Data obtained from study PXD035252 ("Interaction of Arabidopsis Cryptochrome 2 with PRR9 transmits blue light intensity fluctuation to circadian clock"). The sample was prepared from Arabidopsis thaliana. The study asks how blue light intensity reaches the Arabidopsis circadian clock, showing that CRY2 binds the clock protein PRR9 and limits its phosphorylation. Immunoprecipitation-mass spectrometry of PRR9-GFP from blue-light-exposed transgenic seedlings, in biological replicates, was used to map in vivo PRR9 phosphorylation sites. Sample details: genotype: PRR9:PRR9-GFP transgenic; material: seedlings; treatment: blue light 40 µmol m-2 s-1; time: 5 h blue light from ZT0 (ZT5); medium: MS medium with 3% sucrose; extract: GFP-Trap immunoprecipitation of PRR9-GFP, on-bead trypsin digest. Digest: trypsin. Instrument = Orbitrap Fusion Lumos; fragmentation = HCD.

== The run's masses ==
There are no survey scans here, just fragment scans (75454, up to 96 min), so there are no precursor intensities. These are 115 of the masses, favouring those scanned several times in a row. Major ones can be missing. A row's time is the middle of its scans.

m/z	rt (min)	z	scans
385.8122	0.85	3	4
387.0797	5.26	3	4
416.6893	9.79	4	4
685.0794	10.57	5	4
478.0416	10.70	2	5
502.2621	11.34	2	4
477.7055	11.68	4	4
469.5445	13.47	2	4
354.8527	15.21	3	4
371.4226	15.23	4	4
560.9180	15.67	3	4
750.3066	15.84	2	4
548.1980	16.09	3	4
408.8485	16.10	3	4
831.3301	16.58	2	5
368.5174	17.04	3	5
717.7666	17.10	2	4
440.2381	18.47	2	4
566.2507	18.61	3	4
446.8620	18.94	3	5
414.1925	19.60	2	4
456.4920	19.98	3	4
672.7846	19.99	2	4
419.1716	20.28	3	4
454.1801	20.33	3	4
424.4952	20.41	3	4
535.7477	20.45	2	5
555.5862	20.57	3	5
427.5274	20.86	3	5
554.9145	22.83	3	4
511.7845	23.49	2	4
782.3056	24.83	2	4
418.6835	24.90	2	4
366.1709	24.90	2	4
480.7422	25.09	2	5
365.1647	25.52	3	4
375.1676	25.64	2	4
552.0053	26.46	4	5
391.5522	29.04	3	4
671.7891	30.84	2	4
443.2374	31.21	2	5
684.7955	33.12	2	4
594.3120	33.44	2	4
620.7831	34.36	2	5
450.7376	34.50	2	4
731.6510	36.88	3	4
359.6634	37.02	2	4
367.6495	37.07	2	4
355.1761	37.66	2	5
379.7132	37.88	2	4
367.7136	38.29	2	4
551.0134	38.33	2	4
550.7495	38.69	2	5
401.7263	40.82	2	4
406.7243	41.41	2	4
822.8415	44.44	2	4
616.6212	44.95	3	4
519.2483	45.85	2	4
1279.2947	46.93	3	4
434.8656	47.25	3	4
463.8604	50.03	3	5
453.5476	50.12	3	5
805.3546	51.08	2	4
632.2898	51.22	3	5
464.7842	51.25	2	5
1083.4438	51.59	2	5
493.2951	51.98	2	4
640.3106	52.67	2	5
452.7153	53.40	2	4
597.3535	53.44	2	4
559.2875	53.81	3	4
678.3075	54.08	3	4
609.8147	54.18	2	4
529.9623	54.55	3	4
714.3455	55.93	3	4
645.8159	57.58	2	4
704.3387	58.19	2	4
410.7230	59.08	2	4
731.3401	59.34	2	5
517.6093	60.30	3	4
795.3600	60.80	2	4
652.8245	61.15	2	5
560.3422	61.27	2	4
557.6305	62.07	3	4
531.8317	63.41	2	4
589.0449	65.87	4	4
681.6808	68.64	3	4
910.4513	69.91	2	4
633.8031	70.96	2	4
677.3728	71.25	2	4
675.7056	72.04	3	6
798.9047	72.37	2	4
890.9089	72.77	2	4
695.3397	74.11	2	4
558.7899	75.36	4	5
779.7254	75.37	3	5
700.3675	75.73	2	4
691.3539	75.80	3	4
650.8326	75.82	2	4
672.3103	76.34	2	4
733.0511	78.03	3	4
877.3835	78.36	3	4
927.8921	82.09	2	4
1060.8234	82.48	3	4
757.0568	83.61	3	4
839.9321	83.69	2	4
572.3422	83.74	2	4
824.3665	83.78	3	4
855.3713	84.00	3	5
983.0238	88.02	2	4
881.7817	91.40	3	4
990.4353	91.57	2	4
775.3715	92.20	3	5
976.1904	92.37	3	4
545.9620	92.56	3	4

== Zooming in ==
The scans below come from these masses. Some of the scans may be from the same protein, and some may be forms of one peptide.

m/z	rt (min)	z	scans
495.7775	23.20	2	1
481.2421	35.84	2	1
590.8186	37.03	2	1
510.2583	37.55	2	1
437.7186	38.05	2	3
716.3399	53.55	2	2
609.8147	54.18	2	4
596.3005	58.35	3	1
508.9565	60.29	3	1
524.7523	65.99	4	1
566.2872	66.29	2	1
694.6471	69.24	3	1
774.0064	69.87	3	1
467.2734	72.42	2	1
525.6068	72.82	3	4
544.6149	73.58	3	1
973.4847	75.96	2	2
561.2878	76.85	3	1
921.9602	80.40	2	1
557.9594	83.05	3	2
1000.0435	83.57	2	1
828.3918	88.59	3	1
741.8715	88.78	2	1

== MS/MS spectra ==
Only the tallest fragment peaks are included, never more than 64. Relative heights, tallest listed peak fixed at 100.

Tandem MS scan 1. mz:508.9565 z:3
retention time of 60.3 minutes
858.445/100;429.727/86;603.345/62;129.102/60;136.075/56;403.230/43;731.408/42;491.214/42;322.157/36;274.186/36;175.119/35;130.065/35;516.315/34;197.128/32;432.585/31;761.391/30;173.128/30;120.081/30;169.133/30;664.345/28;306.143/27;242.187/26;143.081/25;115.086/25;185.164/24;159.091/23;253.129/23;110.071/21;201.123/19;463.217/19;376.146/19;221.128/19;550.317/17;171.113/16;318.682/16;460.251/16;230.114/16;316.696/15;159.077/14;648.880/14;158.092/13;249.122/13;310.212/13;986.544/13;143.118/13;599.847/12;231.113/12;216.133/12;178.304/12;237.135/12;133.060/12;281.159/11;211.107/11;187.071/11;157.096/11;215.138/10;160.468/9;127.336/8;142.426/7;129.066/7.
Possible peptides:
1. AASPVLKPPGFSTPR 0.99
Source protein: hypothetical protein (AT9943_LOCUS5108, A0A7G2E7S7)
Fragment matches: y8 (858.445), y8++ (429.727), y1 (175.119), y12+++ (432.585), y7 (761.391), immonium F (120.081), y6 (664.345), b2 (143.081), a2 (115.086), y10++ (550.317), y4 (460.251), b3 (230.114), y1-NH3 (158.092), internal-PVL (310.212), y9 (986.544), y11++ (599.847)
Likely also present: IVHQWEGASLEVR (3+, m/z 508.60): y2 (274.186), y3 (403.230), y4 (516.315), y5 (603.345), y7 (731.408)

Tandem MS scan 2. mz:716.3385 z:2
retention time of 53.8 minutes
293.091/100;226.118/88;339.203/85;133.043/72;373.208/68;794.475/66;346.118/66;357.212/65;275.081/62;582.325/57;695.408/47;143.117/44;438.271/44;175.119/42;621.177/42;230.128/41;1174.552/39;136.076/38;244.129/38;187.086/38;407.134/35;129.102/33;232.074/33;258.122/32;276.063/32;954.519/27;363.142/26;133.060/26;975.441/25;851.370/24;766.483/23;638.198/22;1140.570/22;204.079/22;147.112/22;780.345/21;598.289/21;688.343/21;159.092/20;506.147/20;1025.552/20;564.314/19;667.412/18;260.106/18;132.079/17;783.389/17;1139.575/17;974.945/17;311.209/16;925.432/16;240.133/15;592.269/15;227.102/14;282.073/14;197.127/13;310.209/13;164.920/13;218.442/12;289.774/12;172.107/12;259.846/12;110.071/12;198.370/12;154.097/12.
Possible peptides:
1. KDLPQIVC(cam)ANC(cam)N 0.99
Source protein: Transmembrane protein (AN1_LOCUS21006, A0A654FXJ4)
Fragment matches: y2 (293.091), b2-H2O (226.118), b3-H2O (339.203), immonium C(cam) (133.043), b7 (794.475), internal-C(cam)AN (346.118), b3 (357.212), y2-H2O (275.081), b5 (582.325), b6 (695.408), internal-PQIV (438.271), y5-NH3 (621.177), b2 (244.129), y3 (407.134), y2-NH3 (276.063), b8 (954.519), y1 (133.060), a7 (766.483), y5 (638.198), b10 M+1 (1140.570), internal-C(cam)ANC(cam) (506.147), b9 (1025.552), b5-H2O (564.314), a6 (667.412), b10 (1139.575), b2-NH3 (227.102)

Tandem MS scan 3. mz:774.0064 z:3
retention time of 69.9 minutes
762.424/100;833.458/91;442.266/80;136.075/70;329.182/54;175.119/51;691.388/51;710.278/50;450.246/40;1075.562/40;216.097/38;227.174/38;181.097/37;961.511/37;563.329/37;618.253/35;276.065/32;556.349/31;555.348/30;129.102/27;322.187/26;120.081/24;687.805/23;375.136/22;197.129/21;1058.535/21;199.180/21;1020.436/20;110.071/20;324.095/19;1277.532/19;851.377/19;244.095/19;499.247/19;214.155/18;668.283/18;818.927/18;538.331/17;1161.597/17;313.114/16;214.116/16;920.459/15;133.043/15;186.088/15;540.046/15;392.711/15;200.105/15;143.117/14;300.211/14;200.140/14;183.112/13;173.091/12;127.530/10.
Possible peptides:
1. YC(cam)DGASFSGDGQNQAAQLQFR 0.99
Source protein: Pectin acetylesterase 12 (PAE12, Q9SFF6)
Fragment matches: y6 (762.424), y7 (833.458), immonium Y (136.075), y1 (175.119), y5 (691.388), y3 (450.246), y9 (1075.562), internal-GAS (216.097), y8 (961.511), y4 (563.329), y2 (322.187), immonium F (120.081), y9-NH3 (1058.535), immonium C(cam) (133.043)

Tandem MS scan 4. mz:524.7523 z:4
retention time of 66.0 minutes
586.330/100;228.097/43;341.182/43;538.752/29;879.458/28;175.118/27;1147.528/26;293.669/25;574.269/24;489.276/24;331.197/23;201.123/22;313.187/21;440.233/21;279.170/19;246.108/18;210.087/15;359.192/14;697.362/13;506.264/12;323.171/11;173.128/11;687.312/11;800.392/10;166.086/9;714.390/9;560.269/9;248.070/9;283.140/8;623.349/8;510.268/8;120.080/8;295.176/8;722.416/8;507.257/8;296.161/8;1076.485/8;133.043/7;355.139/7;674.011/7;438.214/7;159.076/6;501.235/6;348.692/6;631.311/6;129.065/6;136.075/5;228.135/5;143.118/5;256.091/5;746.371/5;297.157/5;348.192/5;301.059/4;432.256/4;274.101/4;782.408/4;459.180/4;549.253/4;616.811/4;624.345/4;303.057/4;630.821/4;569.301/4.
Possible peptides:
1. GADSGAVC(cam)LDGTLPGYHLHR 0.90
Source protein: Pectin acetylesterase 12 (PAE12, Q9SFF6)
Fragment matches: y7 (879.458), y1 (175.118), y7++ (440.233), immonium C(cam) (133.043), b2 (129.065), immonium Y (136.075), y6 (782.408), b6 (459.180)

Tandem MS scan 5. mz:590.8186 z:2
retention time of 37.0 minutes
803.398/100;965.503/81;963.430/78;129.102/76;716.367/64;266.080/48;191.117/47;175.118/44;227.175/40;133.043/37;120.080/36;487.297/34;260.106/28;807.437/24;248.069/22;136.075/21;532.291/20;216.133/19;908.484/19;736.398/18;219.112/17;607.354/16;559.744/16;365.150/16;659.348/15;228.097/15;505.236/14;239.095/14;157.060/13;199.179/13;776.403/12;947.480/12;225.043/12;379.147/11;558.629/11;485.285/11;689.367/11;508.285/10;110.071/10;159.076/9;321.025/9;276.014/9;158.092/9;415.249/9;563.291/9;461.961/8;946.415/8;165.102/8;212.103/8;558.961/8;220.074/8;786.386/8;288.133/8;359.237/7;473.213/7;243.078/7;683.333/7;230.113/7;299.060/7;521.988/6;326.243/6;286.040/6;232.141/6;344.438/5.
Possible peptides:
1. SKGTAEVVFSR 0.99
Source protein: THO complex subunit 4B (ALY2, Q8L719)
Fragment matches: y9 (965.503), y1 (175.118), immonium F (120.080), y7 (807.437), b2 (216.133), y8 (908.484), y6 (736.398), y5 (607.354), y4 (508.285), y1-NH3 (158.092), internal-GTA-H2O (212.103), internal-GTA (230.113)
Likely also present: AFC(cam)SGGDQALR (2+, m/z 591.27): b2 (219.112), y3 (359.237), y4 (487.297), y6 (659.348), y7 (716.367), y8 (803.398), y9 (963.430)

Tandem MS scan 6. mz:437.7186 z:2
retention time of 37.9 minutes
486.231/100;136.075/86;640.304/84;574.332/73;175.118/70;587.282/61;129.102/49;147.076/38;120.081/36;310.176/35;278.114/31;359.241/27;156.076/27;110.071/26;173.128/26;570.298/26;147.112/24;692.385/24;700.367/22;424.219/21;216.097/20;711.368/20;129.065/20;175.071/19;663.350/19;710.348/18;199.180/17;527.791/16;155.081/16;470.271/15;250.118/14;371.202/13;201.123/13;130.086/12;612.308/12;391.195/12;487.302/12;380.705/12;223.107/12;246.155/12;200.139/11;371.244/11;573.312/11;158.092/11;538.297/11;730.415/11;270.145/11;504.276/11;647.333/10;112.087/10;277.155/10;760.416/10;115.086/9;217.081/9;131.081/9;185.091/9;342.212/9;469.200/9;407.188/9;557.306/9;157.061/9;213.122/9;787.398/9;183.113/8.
Possible peptides:
1. SSLYNYK 0.99
Source protein: 60S ribosomal export protein NMD3 (AT9943_LOCUS6298, A0A7G2EB84)
Fragment matches: immonium Y (136.075), y4 (587.282), y1-H2O (129.102), a2 (147.076), y2 (310.176), y1 (147.112), y5 (700.367), y3 (424.219), b2 (175.071), y1-NH3 (130.086), internal-LYN (391.195), b3-H2O (270.145), b2-H2O (157.061), y6 (787.398)

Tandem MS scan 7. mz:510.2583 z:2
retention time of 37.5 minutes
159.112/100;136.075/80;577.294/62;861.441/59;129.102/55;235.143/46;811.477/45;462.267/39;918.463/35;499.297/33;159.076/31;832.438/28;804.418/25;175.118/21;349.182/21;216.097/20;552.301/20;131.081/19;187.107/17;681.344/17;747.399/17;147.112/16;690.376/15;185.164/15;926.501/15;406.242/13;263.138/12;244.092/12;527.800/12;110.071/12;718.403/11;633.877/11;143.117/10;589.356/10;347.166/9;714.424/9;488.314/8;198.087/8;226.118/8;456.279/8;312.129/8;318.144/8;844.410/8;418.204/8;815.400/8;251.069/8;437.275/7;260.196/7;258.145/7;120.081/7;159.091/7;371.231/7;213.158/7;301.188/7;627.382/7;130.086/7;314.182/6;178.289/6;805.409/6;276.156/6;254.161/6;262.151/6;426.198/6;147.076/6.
Possible peptides:
1. TGGGGLDLSSR 0.99
Source protein: Eukaryotic translation initiation factor 3 subunit C (TIF3C1, O49160)
Fragment matches: y5 (577.294), y9 (861.441), y4 (462.267), y10 (918.463), b2 (159.076), y8 (804.418), y1 (175.118), y3 (349.182), b3 (216.097), a2 (131.081), y7 (747.399), y6 (690.376), b3-H2O (198.087), b5-H2O (312.129), y9-NH3 (844.410), y2 (262.151)
Likely also present: YVLVKDPSKPQVR (3+, m/z 510.30): b2 (263.138), y4 (499.297), y6 (714.424), y7 (811.477), y8 (926.501)

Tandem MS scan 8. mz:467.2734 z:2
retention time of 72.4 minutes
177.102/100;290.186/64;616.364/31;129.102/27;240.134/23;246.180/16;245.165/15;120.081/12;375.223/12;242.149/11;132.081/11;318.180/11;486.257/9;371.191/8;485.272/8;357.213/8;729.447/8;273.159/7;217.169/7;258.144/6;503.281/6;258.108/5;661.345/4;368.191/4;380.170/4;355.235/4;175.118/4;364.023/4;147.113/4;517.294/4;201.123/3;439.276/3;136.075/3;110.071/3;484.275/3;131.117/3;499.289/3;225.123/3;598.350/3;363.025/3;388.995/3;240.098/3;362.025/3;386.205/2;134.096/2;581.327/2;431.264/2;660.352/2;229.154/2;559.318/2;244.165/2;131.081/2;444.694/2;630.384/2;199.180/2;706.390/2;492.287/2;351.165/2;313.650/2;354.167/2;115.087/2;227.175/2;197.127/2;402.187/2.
Possible peptides:
1. (cam)-FLLQEKV 0.90
Source protein: ATP synthase subunit alpha, chloroplastic (atpA, P56757)
Fragment matches: a1 (177.102), a2 (290.186), y5 (616.364), internal-EK-H2O (240.134), y2 (246.180), immonium F (120.081), y3 (375.223), internal-LQ (242.149), b2 (318.180), y4-NH3 (486.257), internal-LQE (371.191), y4-H2O (485.272), y3-H2O (357.213), y6 (729.447), internal-EK (258.144), y4 (503.281), internal-QE (258.108), internal-QEK-H2O (368.191), internal-LLQ (355.235), internal-LLQE (484.275), internal-LQEK (499.289), y5-H2O (598.350), internal-QE-H2O (240.098), internal-QEK (386.205), b3 (431.264), y2-NH3 (229.154), b4 (559.318), internal-LL-CO (199.180), internal-LL (227.175)

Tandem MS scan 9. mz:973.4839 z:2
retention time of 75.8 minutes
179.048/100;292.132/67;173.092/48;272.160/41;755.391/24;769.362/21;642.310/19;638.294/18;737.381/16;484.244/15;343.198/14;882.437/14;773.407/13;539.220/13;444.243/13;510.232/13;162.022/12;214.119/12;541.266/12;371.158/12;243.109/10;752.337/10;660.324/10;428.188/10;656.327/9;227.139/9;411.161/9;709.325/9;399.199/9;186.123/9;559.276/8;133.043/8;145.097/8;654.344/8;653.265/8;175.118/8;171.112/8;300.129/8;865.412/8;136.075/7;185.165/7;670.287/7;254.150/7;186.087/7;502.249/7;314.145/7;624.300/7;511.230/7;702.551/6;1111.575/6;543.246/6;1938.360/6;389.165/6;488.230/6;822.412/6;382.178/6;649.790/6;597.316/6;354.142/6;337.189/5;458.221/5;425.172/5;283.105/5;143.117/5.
Possible peptides:
1. TAVATDTILNQQGQNVIC(cam) 0.99
Source protein: ATP synthase subunit alpha, chloroplastic (atpA, P56757)
Fragment matches: y1 (179.048), y2 (292.132), b2 (173.092), b3 (272.160), b8-H2O (755.391), b7-H2O (642.310), b4 (343.198), b8 (773.407), b5 (444.243), internal-NV (214.119), b6-H2O (541.266), internal-NQ (243.109), b7 (660.324), internal-NQQG (428.188), internal-GQNV (399.199), internal-NV-CO (186.123), b6 (559.276), immonium C(cam) (133.043), a2 (145.097), internal-AV (171.112), internal-GQN (300.129), b3-H2O (254.150), internal-QG (186.087), internal-QQG (314.145), b11-NH3 (1111.575), internal-ATDT (389.165), internal-AV-CO (143.117)

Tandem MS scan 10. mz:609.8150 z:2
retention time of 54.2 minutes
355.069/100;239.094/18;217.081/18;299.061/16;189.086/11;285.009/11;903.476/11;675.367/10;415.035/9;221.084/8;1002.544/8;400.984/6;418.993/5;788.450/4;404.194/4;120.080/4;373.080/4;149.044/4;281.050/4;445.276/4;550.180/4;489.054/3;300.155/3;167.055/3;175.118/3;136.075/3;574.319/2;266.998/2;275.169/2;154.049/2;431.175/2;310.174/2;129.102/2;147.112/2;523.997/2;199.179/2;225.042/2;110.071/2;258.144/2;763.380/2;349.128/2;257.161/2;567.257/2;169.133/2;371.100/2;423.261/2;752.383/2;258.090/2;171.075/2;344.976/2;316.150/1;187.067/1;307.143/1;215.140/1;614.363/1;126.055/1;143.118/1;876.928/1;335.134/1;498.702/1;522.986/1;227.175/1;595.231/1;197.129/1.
Possible peptides:
1. SEVDITEGLQK 0.99
Source protein: 60S ribosomal export protein NMD3 (AT9943_LOCUS6298, A0A7G2EB84)
Fragment matches: b2 (217.081), a2 (189.086), y8 (903.476), y6 (675.367), y9 (1002.544), y7 (788.450), y4 (445.276), internal-EGL (300.155), y5 (574.319), y2 (275.169), b4 (431.175), y1-H2O (129.102), y1 (147.112), y2-NH3 (258.144), y2-H2O (257.161), b3 (316.150)

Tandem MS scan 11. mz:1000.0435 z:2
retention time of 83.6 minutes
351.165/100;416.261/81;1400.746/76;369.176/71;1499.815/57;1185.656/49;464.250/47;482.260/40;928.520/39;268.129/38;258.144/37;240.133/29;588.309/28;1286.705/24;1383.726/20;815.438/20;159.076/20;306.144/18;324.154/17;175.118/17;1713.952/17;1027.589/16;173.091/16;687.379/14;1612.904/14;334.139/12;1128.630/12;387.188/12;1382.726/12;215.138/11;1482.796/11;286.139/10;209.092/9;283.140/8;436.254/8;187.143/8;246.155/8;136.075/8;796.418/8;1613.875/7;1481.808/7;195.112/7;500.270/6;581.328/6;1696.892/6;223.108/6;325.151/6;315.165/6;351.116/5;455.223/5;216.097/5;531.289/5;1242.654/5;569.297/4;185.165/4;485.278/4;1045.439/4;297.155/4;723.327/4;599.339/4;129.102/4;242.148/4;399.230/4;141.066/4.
Possible peptides:
1. (cam)-EVTIVNTGTVLQVGDGIAR 0.40
2. E(cam)VTIVNTGTVLQVGDGIAR 0.20
The site of the modification is ambiguous.
Source protein: ATP synthase subunit alpha, chloroplastic (atpA, P56757), if the peptide is right
Fragment matches (top candidate): y4 (416.261), y14 (1400.746), b3-H2O (369.176), y15 (1499.815), y12 (1185.656), b4-H2O (482.260), y9 (928.520), b2-H2O (268.129), a2 (258.144), y6 (588.309), y13 (1286.705), y14-NH3 (1383.726), y8 (815.438), a1 (159.076), y1 (175.118), y17 (1713.952), y10 (1027.589), y7 (687.379), y16 (1612.904), y11 (1128.630), b3 (387.188), y14-H2O (1382.726), internal-TI (215.138), y15-NH3 (1482.796), b2 (286.139), internal-TI-CO (187.143), y2 (246.155), b7-H2O (796.418), y15-H2O (1481.808), b4 (500.270), b5-H2O (581.328), internal-VNT (315.165), internal-NT (216.097), y5 (531.289), internal-VNT-H2O (297.155), b5 (599.339), internal-LQ (242.148), y4-NH3 (399.230)

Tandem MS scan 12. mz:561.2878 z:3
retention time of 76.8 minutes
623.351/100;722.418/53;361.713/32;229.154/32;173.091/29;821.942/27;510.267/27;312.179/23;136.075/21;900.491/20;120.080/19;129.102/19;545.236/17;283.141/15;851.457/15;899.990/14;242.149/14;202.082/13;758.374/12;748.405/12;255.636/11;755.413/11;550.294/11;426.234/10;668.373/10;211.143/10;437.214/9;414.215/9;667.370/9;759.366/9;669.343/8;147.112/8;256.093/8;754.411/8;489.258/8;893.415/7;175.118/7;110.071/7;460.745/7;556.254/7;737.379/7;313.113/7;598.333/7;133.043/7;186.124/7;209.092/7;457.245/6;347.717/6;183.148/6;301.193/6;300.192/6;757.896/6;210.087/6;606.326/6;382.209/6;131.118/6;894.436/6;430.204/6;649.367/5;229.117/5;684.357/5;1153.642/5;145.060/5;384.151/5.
Possible peptides: unidentified

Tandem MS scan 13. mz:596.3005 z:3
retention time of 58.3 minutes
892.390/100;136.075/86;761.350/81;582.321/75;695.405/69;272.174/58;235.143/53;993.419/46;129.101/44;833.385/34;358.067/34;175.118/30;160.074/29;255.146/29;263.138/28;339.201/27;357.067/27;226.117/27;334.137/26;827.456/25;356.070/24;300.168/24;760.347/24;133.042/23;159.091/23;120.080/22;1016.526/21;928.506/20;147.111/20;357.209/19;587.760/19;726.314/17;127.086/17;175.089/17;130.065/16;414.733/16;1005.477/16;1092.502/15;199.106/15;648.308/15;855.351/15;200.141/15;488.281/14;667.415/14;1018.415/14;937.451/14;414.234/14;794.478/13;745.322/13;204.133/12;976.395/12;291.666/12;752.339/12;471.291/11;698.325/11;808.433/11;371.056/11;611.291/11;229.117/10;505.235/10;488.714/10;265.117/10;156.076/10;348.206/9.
Compared with scan 2, the neutral mass is about 355.22 Da heavier. The peaks in common include scan 2's b3, b5, b6 and b7. Moved by the same mass: scan 2's y1 to 488.281 (y5 here), y2 to 648.308 (y6 here), y5 to 993.419 (y9 here).
Possible peptides:
1. KDLPQIVC(cam)ANC(cam)NGLGK 0.99
Source protein: Transmembrane protein (AN1_LOCUS21006, A0A654FXJ4)
Fragment matches: b5 (582.321), b6 (695.405), y9 (993.419), y1-H2O (129.101), y8 (833.385), b3-H2O (339.201), b2-H2O (226.117), immonium C(cam) (133.042), y1 (147.111), b3 (357.209), y10 (1092.502), y6 (648.308), y5 (488.281), b7 (794.478), y7-NH3 (745.322), y2 (204.133), y9-NH3 (976.395), b5++ (291.666), b12-H2O++ (698.325), b6++ (348.206)

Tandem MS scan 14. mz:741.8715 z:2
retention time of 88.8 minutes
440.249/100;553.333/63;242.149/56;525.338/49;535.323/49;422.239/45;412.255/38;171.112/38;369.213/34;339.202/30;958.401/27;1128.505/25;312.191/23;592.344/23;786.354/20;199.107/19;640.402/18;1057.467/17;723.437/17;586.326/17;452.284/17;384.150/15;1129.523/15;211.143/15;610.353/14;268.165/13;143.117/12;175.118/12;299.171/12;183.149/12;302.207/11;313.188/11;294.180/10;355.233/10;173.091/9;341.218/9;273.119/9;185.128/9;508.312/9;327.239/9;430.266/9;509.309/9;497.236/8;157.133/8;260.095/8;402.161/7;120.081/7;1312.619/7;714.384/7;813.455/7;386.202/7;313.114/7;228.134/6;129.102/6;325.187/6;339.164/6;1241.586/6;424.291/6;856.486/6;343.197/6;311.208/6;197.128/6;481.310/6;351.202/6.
Possible peptides:
1. AVAIAVGDWYFDR 0.99
Source protein: Pectin acetylesterase 12 (PAE12, Q9SFF6) (or a close relative)
Fragment matches: b3 (242.149), b6 (525.338), b2 (171.112), y7 (958.401), y9 (1128.505), y5 (786.354), y8 (1057.467), a2 (143.117), y1 (175.118), b4 (355.233), internal-IAVG (341.218), y2-NH3 (273.119), a4 (327.239), immonium F (120.081), y11 (1312.619), internal-AVG (228.134), y10 (1241.586)

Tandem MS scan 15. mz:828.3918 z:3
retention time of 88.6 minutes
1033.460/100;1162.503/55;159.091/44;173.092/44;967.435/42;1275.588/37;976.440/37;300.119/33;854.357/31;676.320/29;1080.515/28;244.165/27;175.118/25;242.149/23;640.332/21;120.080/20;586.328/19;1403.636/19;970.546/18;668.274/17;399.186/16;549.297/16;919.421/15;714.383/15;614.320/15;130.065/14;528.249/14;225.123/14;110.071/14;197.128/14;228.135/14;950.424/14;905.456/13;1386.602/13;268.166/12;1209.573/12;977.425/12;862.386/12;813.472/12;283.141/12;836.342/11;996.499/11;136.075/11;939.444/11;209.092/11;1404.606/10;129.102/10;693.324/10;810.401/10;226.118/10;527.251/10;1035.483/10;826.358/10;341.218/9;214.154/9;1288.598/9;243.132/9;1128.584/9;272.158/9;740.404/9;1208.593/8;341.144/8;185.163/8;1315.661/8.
Possible peptides:
1. GHGSGANSWLIQLEGGGWC(cam)NNIR 0.99
Source protein: Pectin acetylesterase 12 (PAE12, Q9SFF6)
Fragment matches: y9 (1033.460), y10 (1162.503), immonium W (159.091), b10 (967.435), y11 (1275.588), y8 (976.440), b9 (854.357), y5 (676.320), b11 (1080.515), y1 (175.118), internal-IQ (242.149), y12 (1403.636), b8 (668.274), y7 (919.421), internal-LE-H2O (225.123), immonium H (110.071), internal-NI (228.135), b10-NH3 (950.424), y12-NH3 (1386.602), y6 (862.386), b9-H2O (836.342), a10 (939.444), y12-H2O++ (693.324), y18-H2O++ (1035.483), a9 (826.358), internal-IQ-CO (214.154), internal-LE (243.132), b12 (1208.593)

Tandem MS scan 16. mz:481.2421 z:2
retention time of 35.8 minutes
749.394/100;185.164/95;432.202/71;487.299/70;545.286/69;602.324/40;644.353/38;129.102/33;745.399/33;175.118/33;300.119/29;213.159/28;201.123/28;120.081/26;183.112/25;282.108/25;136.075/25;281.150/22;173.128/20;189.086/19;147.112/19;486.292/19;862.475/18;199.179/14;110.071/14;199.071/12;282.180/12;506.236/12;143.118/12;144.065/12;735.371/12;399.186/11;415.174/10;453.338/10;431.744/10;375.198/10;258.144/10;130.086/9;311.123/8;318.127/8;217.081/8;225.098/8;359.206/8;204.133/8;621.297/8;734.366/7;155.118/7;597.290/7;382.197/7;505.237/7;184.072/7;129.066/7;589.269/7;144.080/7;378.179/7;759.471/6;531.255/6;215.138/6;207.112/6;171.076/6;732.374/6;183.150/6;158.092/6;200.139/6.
Possible peptides:
1. DTTVLPC(cam)R 0.99
Source protein: Probable E3 ubiquitin-protein ligase LOG2 (LOG2, Q9S752) (or a close relative)
Fragment matches: y3 (432.202), y4 (545.286), y5 (644.353), y6 (745.399), y1 (175.118), b3-H2O (300.119), a2 (189.086), b2-H2O (199.071), b4-H2O (399.186), y3-NH3 (415.174), b3 (318.127), b2 (217.081), y1-NH3 (158.092)

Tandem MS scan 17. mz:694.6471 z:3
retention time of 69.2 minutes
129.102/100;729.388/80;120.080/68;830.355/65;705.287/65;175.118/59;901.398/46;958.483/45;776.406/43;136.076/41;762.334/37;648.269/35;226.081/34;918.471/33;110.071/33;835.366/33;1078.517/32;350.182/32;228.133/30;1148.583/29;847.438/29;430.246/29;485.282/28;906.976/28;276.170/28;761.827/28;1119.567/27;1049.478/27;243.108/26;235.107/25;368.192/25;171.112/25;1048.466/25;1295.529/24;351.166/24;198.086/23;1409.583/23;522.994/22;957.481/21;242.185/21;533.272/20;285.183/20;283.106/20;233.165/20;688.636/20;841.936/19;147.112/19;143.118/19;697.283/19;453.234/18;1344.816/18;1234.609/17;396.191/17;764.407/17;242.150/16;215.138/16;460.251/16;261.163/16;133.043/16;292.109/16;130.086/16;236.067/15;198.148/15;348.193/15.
Possible peptides:
1. QNGLFINSC(cam)FAHC(cam)QTER 0.99
Source protein: Pectin acetylesterase 12 (PAE12, Q9SFF6)
Fragment matches: immonium F (120.080), y6 (830.355), y11++ (705.287), y1 (175.118), y7 (901.398), y12++ M+1 (762.334), y10++ (648.269), b2-NH3 (226.081), immonium H (110.071), y13++ (835.366), y12++ (761.827), y8 M+1 (1049.478), b2 (243.108), y8 (1048.466), y10 (1295.529), y11 (1409.583), y4 (533.272), b3-NH3 (283.106), precursor-H2O+++ (688.636), b4-NH3 (396.191), immonium C(cam) (133.043)

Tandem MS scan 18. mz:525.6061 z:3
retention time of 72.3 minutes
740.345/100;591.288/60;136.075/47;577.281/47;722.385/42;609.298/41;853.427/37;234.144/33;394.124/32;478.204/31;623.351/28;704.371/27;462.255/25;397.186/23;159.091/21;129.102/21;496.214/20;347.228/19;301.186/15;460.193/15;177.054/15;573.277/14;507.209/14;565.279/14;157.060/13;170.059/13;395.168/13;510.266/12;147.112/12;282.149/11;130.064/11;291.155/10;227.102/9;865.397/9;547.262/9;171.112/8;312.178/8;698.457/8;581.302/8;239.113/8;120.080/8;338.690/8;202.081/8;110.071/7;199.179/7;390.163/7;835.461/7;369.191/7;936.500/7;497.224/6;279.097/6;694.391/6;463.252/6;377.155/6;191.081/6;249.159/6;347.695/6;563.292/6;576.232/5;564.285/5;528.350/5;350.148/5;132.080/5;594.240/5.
Possible peptides:
1. EQHTLIIYDDLSK 0.99
Source protein: ATP synthase subunit alpha, chloroplastic (atpA, P56757)
Fragment matches: y6 (740.345), b5-H2O (591.288), immonium Y (136.075), y5 (577.281), b6 (722.385), b5 (609.298), y7 (853.427), y2 (234.144), internal-YDD (394.124), b4-H2O (478.204), b6-H2O (704.371), y4 (462.255), y1-H2O (129.102), b4 (496.214), y3 (347.228), internal-IYDD (507.209), b3 (395.168), y1 (147.112), a5 (581.302), internal-HT (239.113), immonium H (110.071), b7 (835.461), internal-YD (279.097), a6 (694.391), b3-H2O (377.155)

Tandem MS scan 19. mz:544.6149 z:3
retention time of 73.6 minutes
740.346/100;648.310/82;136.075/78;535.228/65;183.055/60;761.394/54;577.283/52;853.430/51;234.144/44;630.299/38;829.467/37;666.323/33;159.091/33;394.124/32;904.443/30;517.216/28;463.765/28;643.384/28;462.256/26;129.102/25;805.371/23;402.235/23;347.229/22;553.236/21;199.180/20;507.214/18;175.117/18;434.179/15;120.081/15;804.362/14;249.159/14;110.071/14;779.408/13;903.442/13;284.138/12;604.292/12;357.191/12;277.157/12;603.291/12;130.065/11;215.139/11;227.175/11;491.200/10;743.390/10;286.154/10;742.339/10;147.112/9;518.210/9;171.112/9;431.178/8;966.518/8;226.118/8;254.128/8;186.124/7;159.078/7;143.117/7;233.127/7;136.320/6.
Possible peptides:
1. (cam)-EQHTLIIYDDLSK 0.35
2. EQH(cam)TLIIYDDLSK 0.35
The site of the modification is ambiguous.
Source protein: ATP synthase subunit alpha, chloroplastic (atpA, P56757), if the peptide is right
Fragment matches (top candidate): y6 (740.346), b5-H2O (648.310), immonium Y (136.075), b4-H2O (535.228), b6-H2O (761.394), y5 (577.283), y7 (853.430), y2 (234.144), b5 (666.323), internal-YDD (394.124), y4 (462.256), y1-H2O (129.102), y3 (347.229), b4 (553.236), internal-LI-CO (199.180), b3-H2O (434.179), internal-IY-CO (249.159), immonium H (110.071), b6 (779.408), internal-IY (277.157), internal-TL (215.139), internal-LI (227.175), y1 (147.112), internal-DDLS (431.178), y8 (966.518), a1 (159.078)

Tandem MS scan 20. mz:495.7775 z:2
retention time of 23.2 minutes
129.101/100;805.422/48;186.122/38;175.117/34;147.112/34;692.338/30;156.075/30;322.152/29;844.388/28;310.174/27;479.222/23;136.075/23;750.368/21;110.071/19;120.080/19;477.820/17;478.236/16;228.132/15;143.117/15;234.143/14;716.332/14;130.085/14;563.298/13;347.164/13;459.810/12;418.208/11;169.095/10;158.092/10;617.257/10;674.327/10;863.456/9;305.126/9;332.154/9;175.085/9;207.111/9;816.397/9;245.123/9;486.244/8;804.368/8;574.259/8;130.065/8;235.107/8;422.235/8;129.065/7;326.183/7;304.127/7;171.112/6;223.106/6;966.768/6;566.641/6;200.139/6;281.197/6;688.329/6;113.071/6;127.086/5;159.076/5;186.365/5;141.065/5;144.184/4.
Possible peptides: no peptide assigned

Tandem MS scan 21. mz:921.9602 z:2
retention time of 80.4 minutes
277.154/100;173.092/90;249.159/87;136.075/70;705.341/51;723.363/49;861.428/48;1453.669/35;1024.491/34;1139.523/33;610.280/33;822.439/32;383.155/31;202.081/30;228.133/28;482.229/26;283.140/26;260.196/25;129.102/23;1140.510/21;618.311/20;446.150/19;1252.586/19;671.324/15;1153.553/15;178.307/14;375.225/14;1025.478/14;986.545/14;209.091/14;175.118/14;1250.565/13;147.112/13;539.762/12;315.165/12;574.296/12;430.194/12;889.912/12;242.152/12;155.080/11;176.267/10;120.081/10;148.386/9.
Possible peptides:
1. LYISNLDYGVSNEDIK 0.99
Source protein: THO complex subunit 4B (ALY2, Q8L719)
Fragment matches: b2 (277.154), a2 (249.159), immonium Y (136.075), y6 (705.341), y8 (861.428), y13 (1453.669), y9 (1024.491), y10 (1139.523), internal-SN (202.081), internal-NL (228.133), y2 (260.196), y1-H2O (129.102), y5 (618.311), internal-SNED (446.150), y3 (375.225), y1 (147.112), internal-ISN (315.165), internal-SNLD (430.194)

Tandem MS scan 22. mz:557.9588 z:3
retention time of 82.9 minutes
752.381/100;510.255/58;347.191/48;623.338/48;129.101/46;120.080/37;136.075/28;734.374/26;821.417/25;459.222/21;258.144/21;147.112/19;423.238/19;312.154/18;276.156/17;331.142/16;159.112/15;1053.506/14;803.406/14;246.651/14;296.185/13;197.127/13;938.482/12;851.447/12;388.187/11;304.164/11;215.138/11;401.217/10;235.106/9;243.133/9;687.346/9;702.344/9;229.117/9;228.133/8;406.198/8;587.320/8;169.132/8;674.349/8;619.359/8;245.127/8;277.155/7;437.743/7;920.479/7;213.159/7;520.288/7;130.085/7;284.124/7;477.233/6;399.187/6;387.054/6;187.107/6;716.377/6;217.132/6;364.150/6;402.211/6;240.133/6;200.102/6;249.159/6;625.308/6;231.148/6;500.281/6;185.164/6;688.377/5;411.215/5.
Possible peptides:
1. FKFPVDSVELYAEK 0.99
Source protein: Small ribosomal subunit protein uS3z (RPS3A, Q9SIP7) (or a close relative)
Fragment matches: y6 (752.381), y4 (510.255), y3 (347.191), y5 (623.338), y1-H2O (129.101), immonium F (120.080), immonium Y (136.075), b7 (821.417), internal-FPVD (459.222), y2-H2O (258.144), y1 (147.112), b3 (423.238), internal-PVD (312.154), y2 (276.156), internal-SV-CO (159.112), y9 (1053.506), b7-H2O (803.406), internal-PV (197.127), y8 (938.482), y7 (851.447), internal-ELY-H2O (388.187), internal-EL-CO (215.138), internal-YA (235.106), internal-EL (243.133), internal-VE (229.117), internal-ELY (406.198), internal-PV-CO (169.132), b5 (619.359), internal-FP (245.127), internal-LY (277.155), b8 (920.479), b4 (520.288), y1-NH3 (130.085), internal-ELYA (477.233), internal-PVDS (399.187), internal-SV (187.107), b6-H2O (716.377), internal-FP-CO (217.132), internal-YAE (364.150), b7-H2O++ (402.211), internal-LY-CO (249.159), b7++ (411.215)

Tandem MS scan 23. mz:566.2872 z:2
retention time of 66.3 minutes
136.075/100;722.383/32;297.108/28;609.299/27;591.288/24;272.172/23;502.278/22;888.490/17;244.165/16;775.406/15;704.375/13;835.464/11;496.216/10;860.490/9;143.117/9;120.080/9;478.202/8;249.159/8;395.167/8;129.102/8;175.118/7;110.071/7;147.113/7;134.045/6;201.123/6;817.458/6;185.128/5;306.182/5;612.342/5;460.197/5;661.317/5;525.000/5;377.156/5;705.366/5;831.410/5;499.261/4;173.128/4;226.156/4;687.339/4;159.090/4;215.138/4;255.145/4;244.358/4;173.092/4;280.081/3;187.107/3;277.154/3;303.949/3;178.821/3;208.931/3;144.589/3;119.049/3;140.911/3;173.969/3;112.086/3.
Relative to scan 18, this peptide measures about 443.24 Da lighter. Recurring here: that scan's b3, b4, b5, b6 and b7. Shifted by that mass: scan 18's y5 to 134.045 (y1 here), y6 to 297.108 (y2 here).
Possible peptides:
1. EQHTLIIYD 0.99
Source protein: ATP synthase subunit alpha, chloroplastic (atpA, P56757)
Fragment matches: immonium Y (136.075), b6 (722.383), y2 (297.108), b5 (609.299), b5-H2O (591.288), b6-H2O (704.375), b7 (835.464), b4 (496.216), b4-H2O (478.202), internal-IY-CO (249.159), b3 (395.167), immonium H (110.071), y1 (134.045), b7-H2O (817.458), b3-H2O (377.156), internal-TL (215.138), internal-IY (277.154)

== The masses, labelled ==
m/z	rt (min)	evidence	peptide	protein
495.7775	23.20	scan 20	unknown	-
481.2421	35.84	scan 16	DTTVLPC(cam)R	LOG2 (or a close relative)
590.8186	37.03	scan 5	SKGTAEVVFSR	ALY2
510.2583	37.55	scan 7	TGGGGLDLSSR	TIF3C1
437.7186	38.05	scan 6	SSLYNYK	60S ribosomal export protein NMD3 (A0A7G2EB84)
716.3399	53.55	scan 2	KDLPQIVC(cam)ANC(cam)N	Transmembrane protein (A0A654FXJ4)
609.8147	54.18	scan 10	SEVDITEGLQK	60S ribosomal export protein NMD3 (A0A7G2EB84)
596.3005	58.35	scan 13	KDLPQIVC(cam)ANC(cam)NGLGK	Transmembrane protein (A0A654FXJ4)
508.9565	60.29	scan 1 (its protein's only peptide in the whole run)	AASPVLKPPGFSTPR	hypothetical protein (A0A7G2E7S7) (rests on one peptide)
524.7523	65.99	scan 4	GADSGAVC(cam)LDGTLPGYHLHR	PAE12
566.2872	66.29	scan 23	EQHTLIIYD	atpA
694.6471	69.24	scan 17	QNGLFINSC(cam)FAHC(cam)QTER	PAE12
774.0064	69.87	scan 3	YC(cam)DGASFSGDGQNQAAQLQFR	PAE12
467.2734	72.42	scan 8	(cam)-FLLQEKV	atpA
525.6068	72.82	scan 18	EQHTLIIYDDLSK	atpA
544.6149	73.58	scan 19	(cam)-EQHTLIIYDDLSK (only a guess)	atpA, if the peptide is right
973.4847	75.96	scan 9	TAVATDTILNQQGQNVIC(cam)	atpA
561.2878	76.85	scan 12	unknown	-
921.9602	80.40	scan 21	LYISNLDYGVSNEDIK	ALY2
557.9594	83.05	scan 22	FKFPVDSVELYAEK	RPS3A (or a close relative)
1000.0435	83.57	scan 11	(cam)-EVTIVNTGTVLQVGDGIAR (only a guess)	atpA, if the peptide is right
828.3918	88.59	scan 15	GHGSGANSWLIQLEGGGWC(cam)NNIR	PAE12
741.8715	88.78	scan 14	AVAIAVGDWYFDR	PAE12 (or a close relative)

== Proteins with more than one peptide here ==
- Scans 2 and 13: 2 peptides of Transmembrane protein (AN1_LOCUS21006, A0A654FXJ4). These scans cover residues 107-122 of its 129 residues.
- Scans 3, 4, 14, 15 and 17: 5 peptides of Pectin acetylesterase 12 (PAE12, Q9SFF6). These scans cover residues 60-102, 148-168, 349-365 and 381-393 of its 415 residues. 1 of the peptides could also come from a close relative.
- Scans 5 and 21: 2 peptides of THO complex subunit 4B (ALY2, Q8L719). These scans cover residues 110-125 and 147-157 of its 292 residues.
- Scans 6 and 10: 2 peptides of 60S ribosomal export protein NMD3 (AT9943_LOCUS6298, A0A7G2EB84). These scans cover residues 163-173 and 358-364 of its 637 residues.
- Scans 8, 9, 18 and 23: 4 peptides of ATP synthase subunit alpha, chloroplastic (atpA, P56757). These scans cover residues 177-194, 254-266 and 501-507 of its 507 residues. Scans 11 and 19 may belong here too.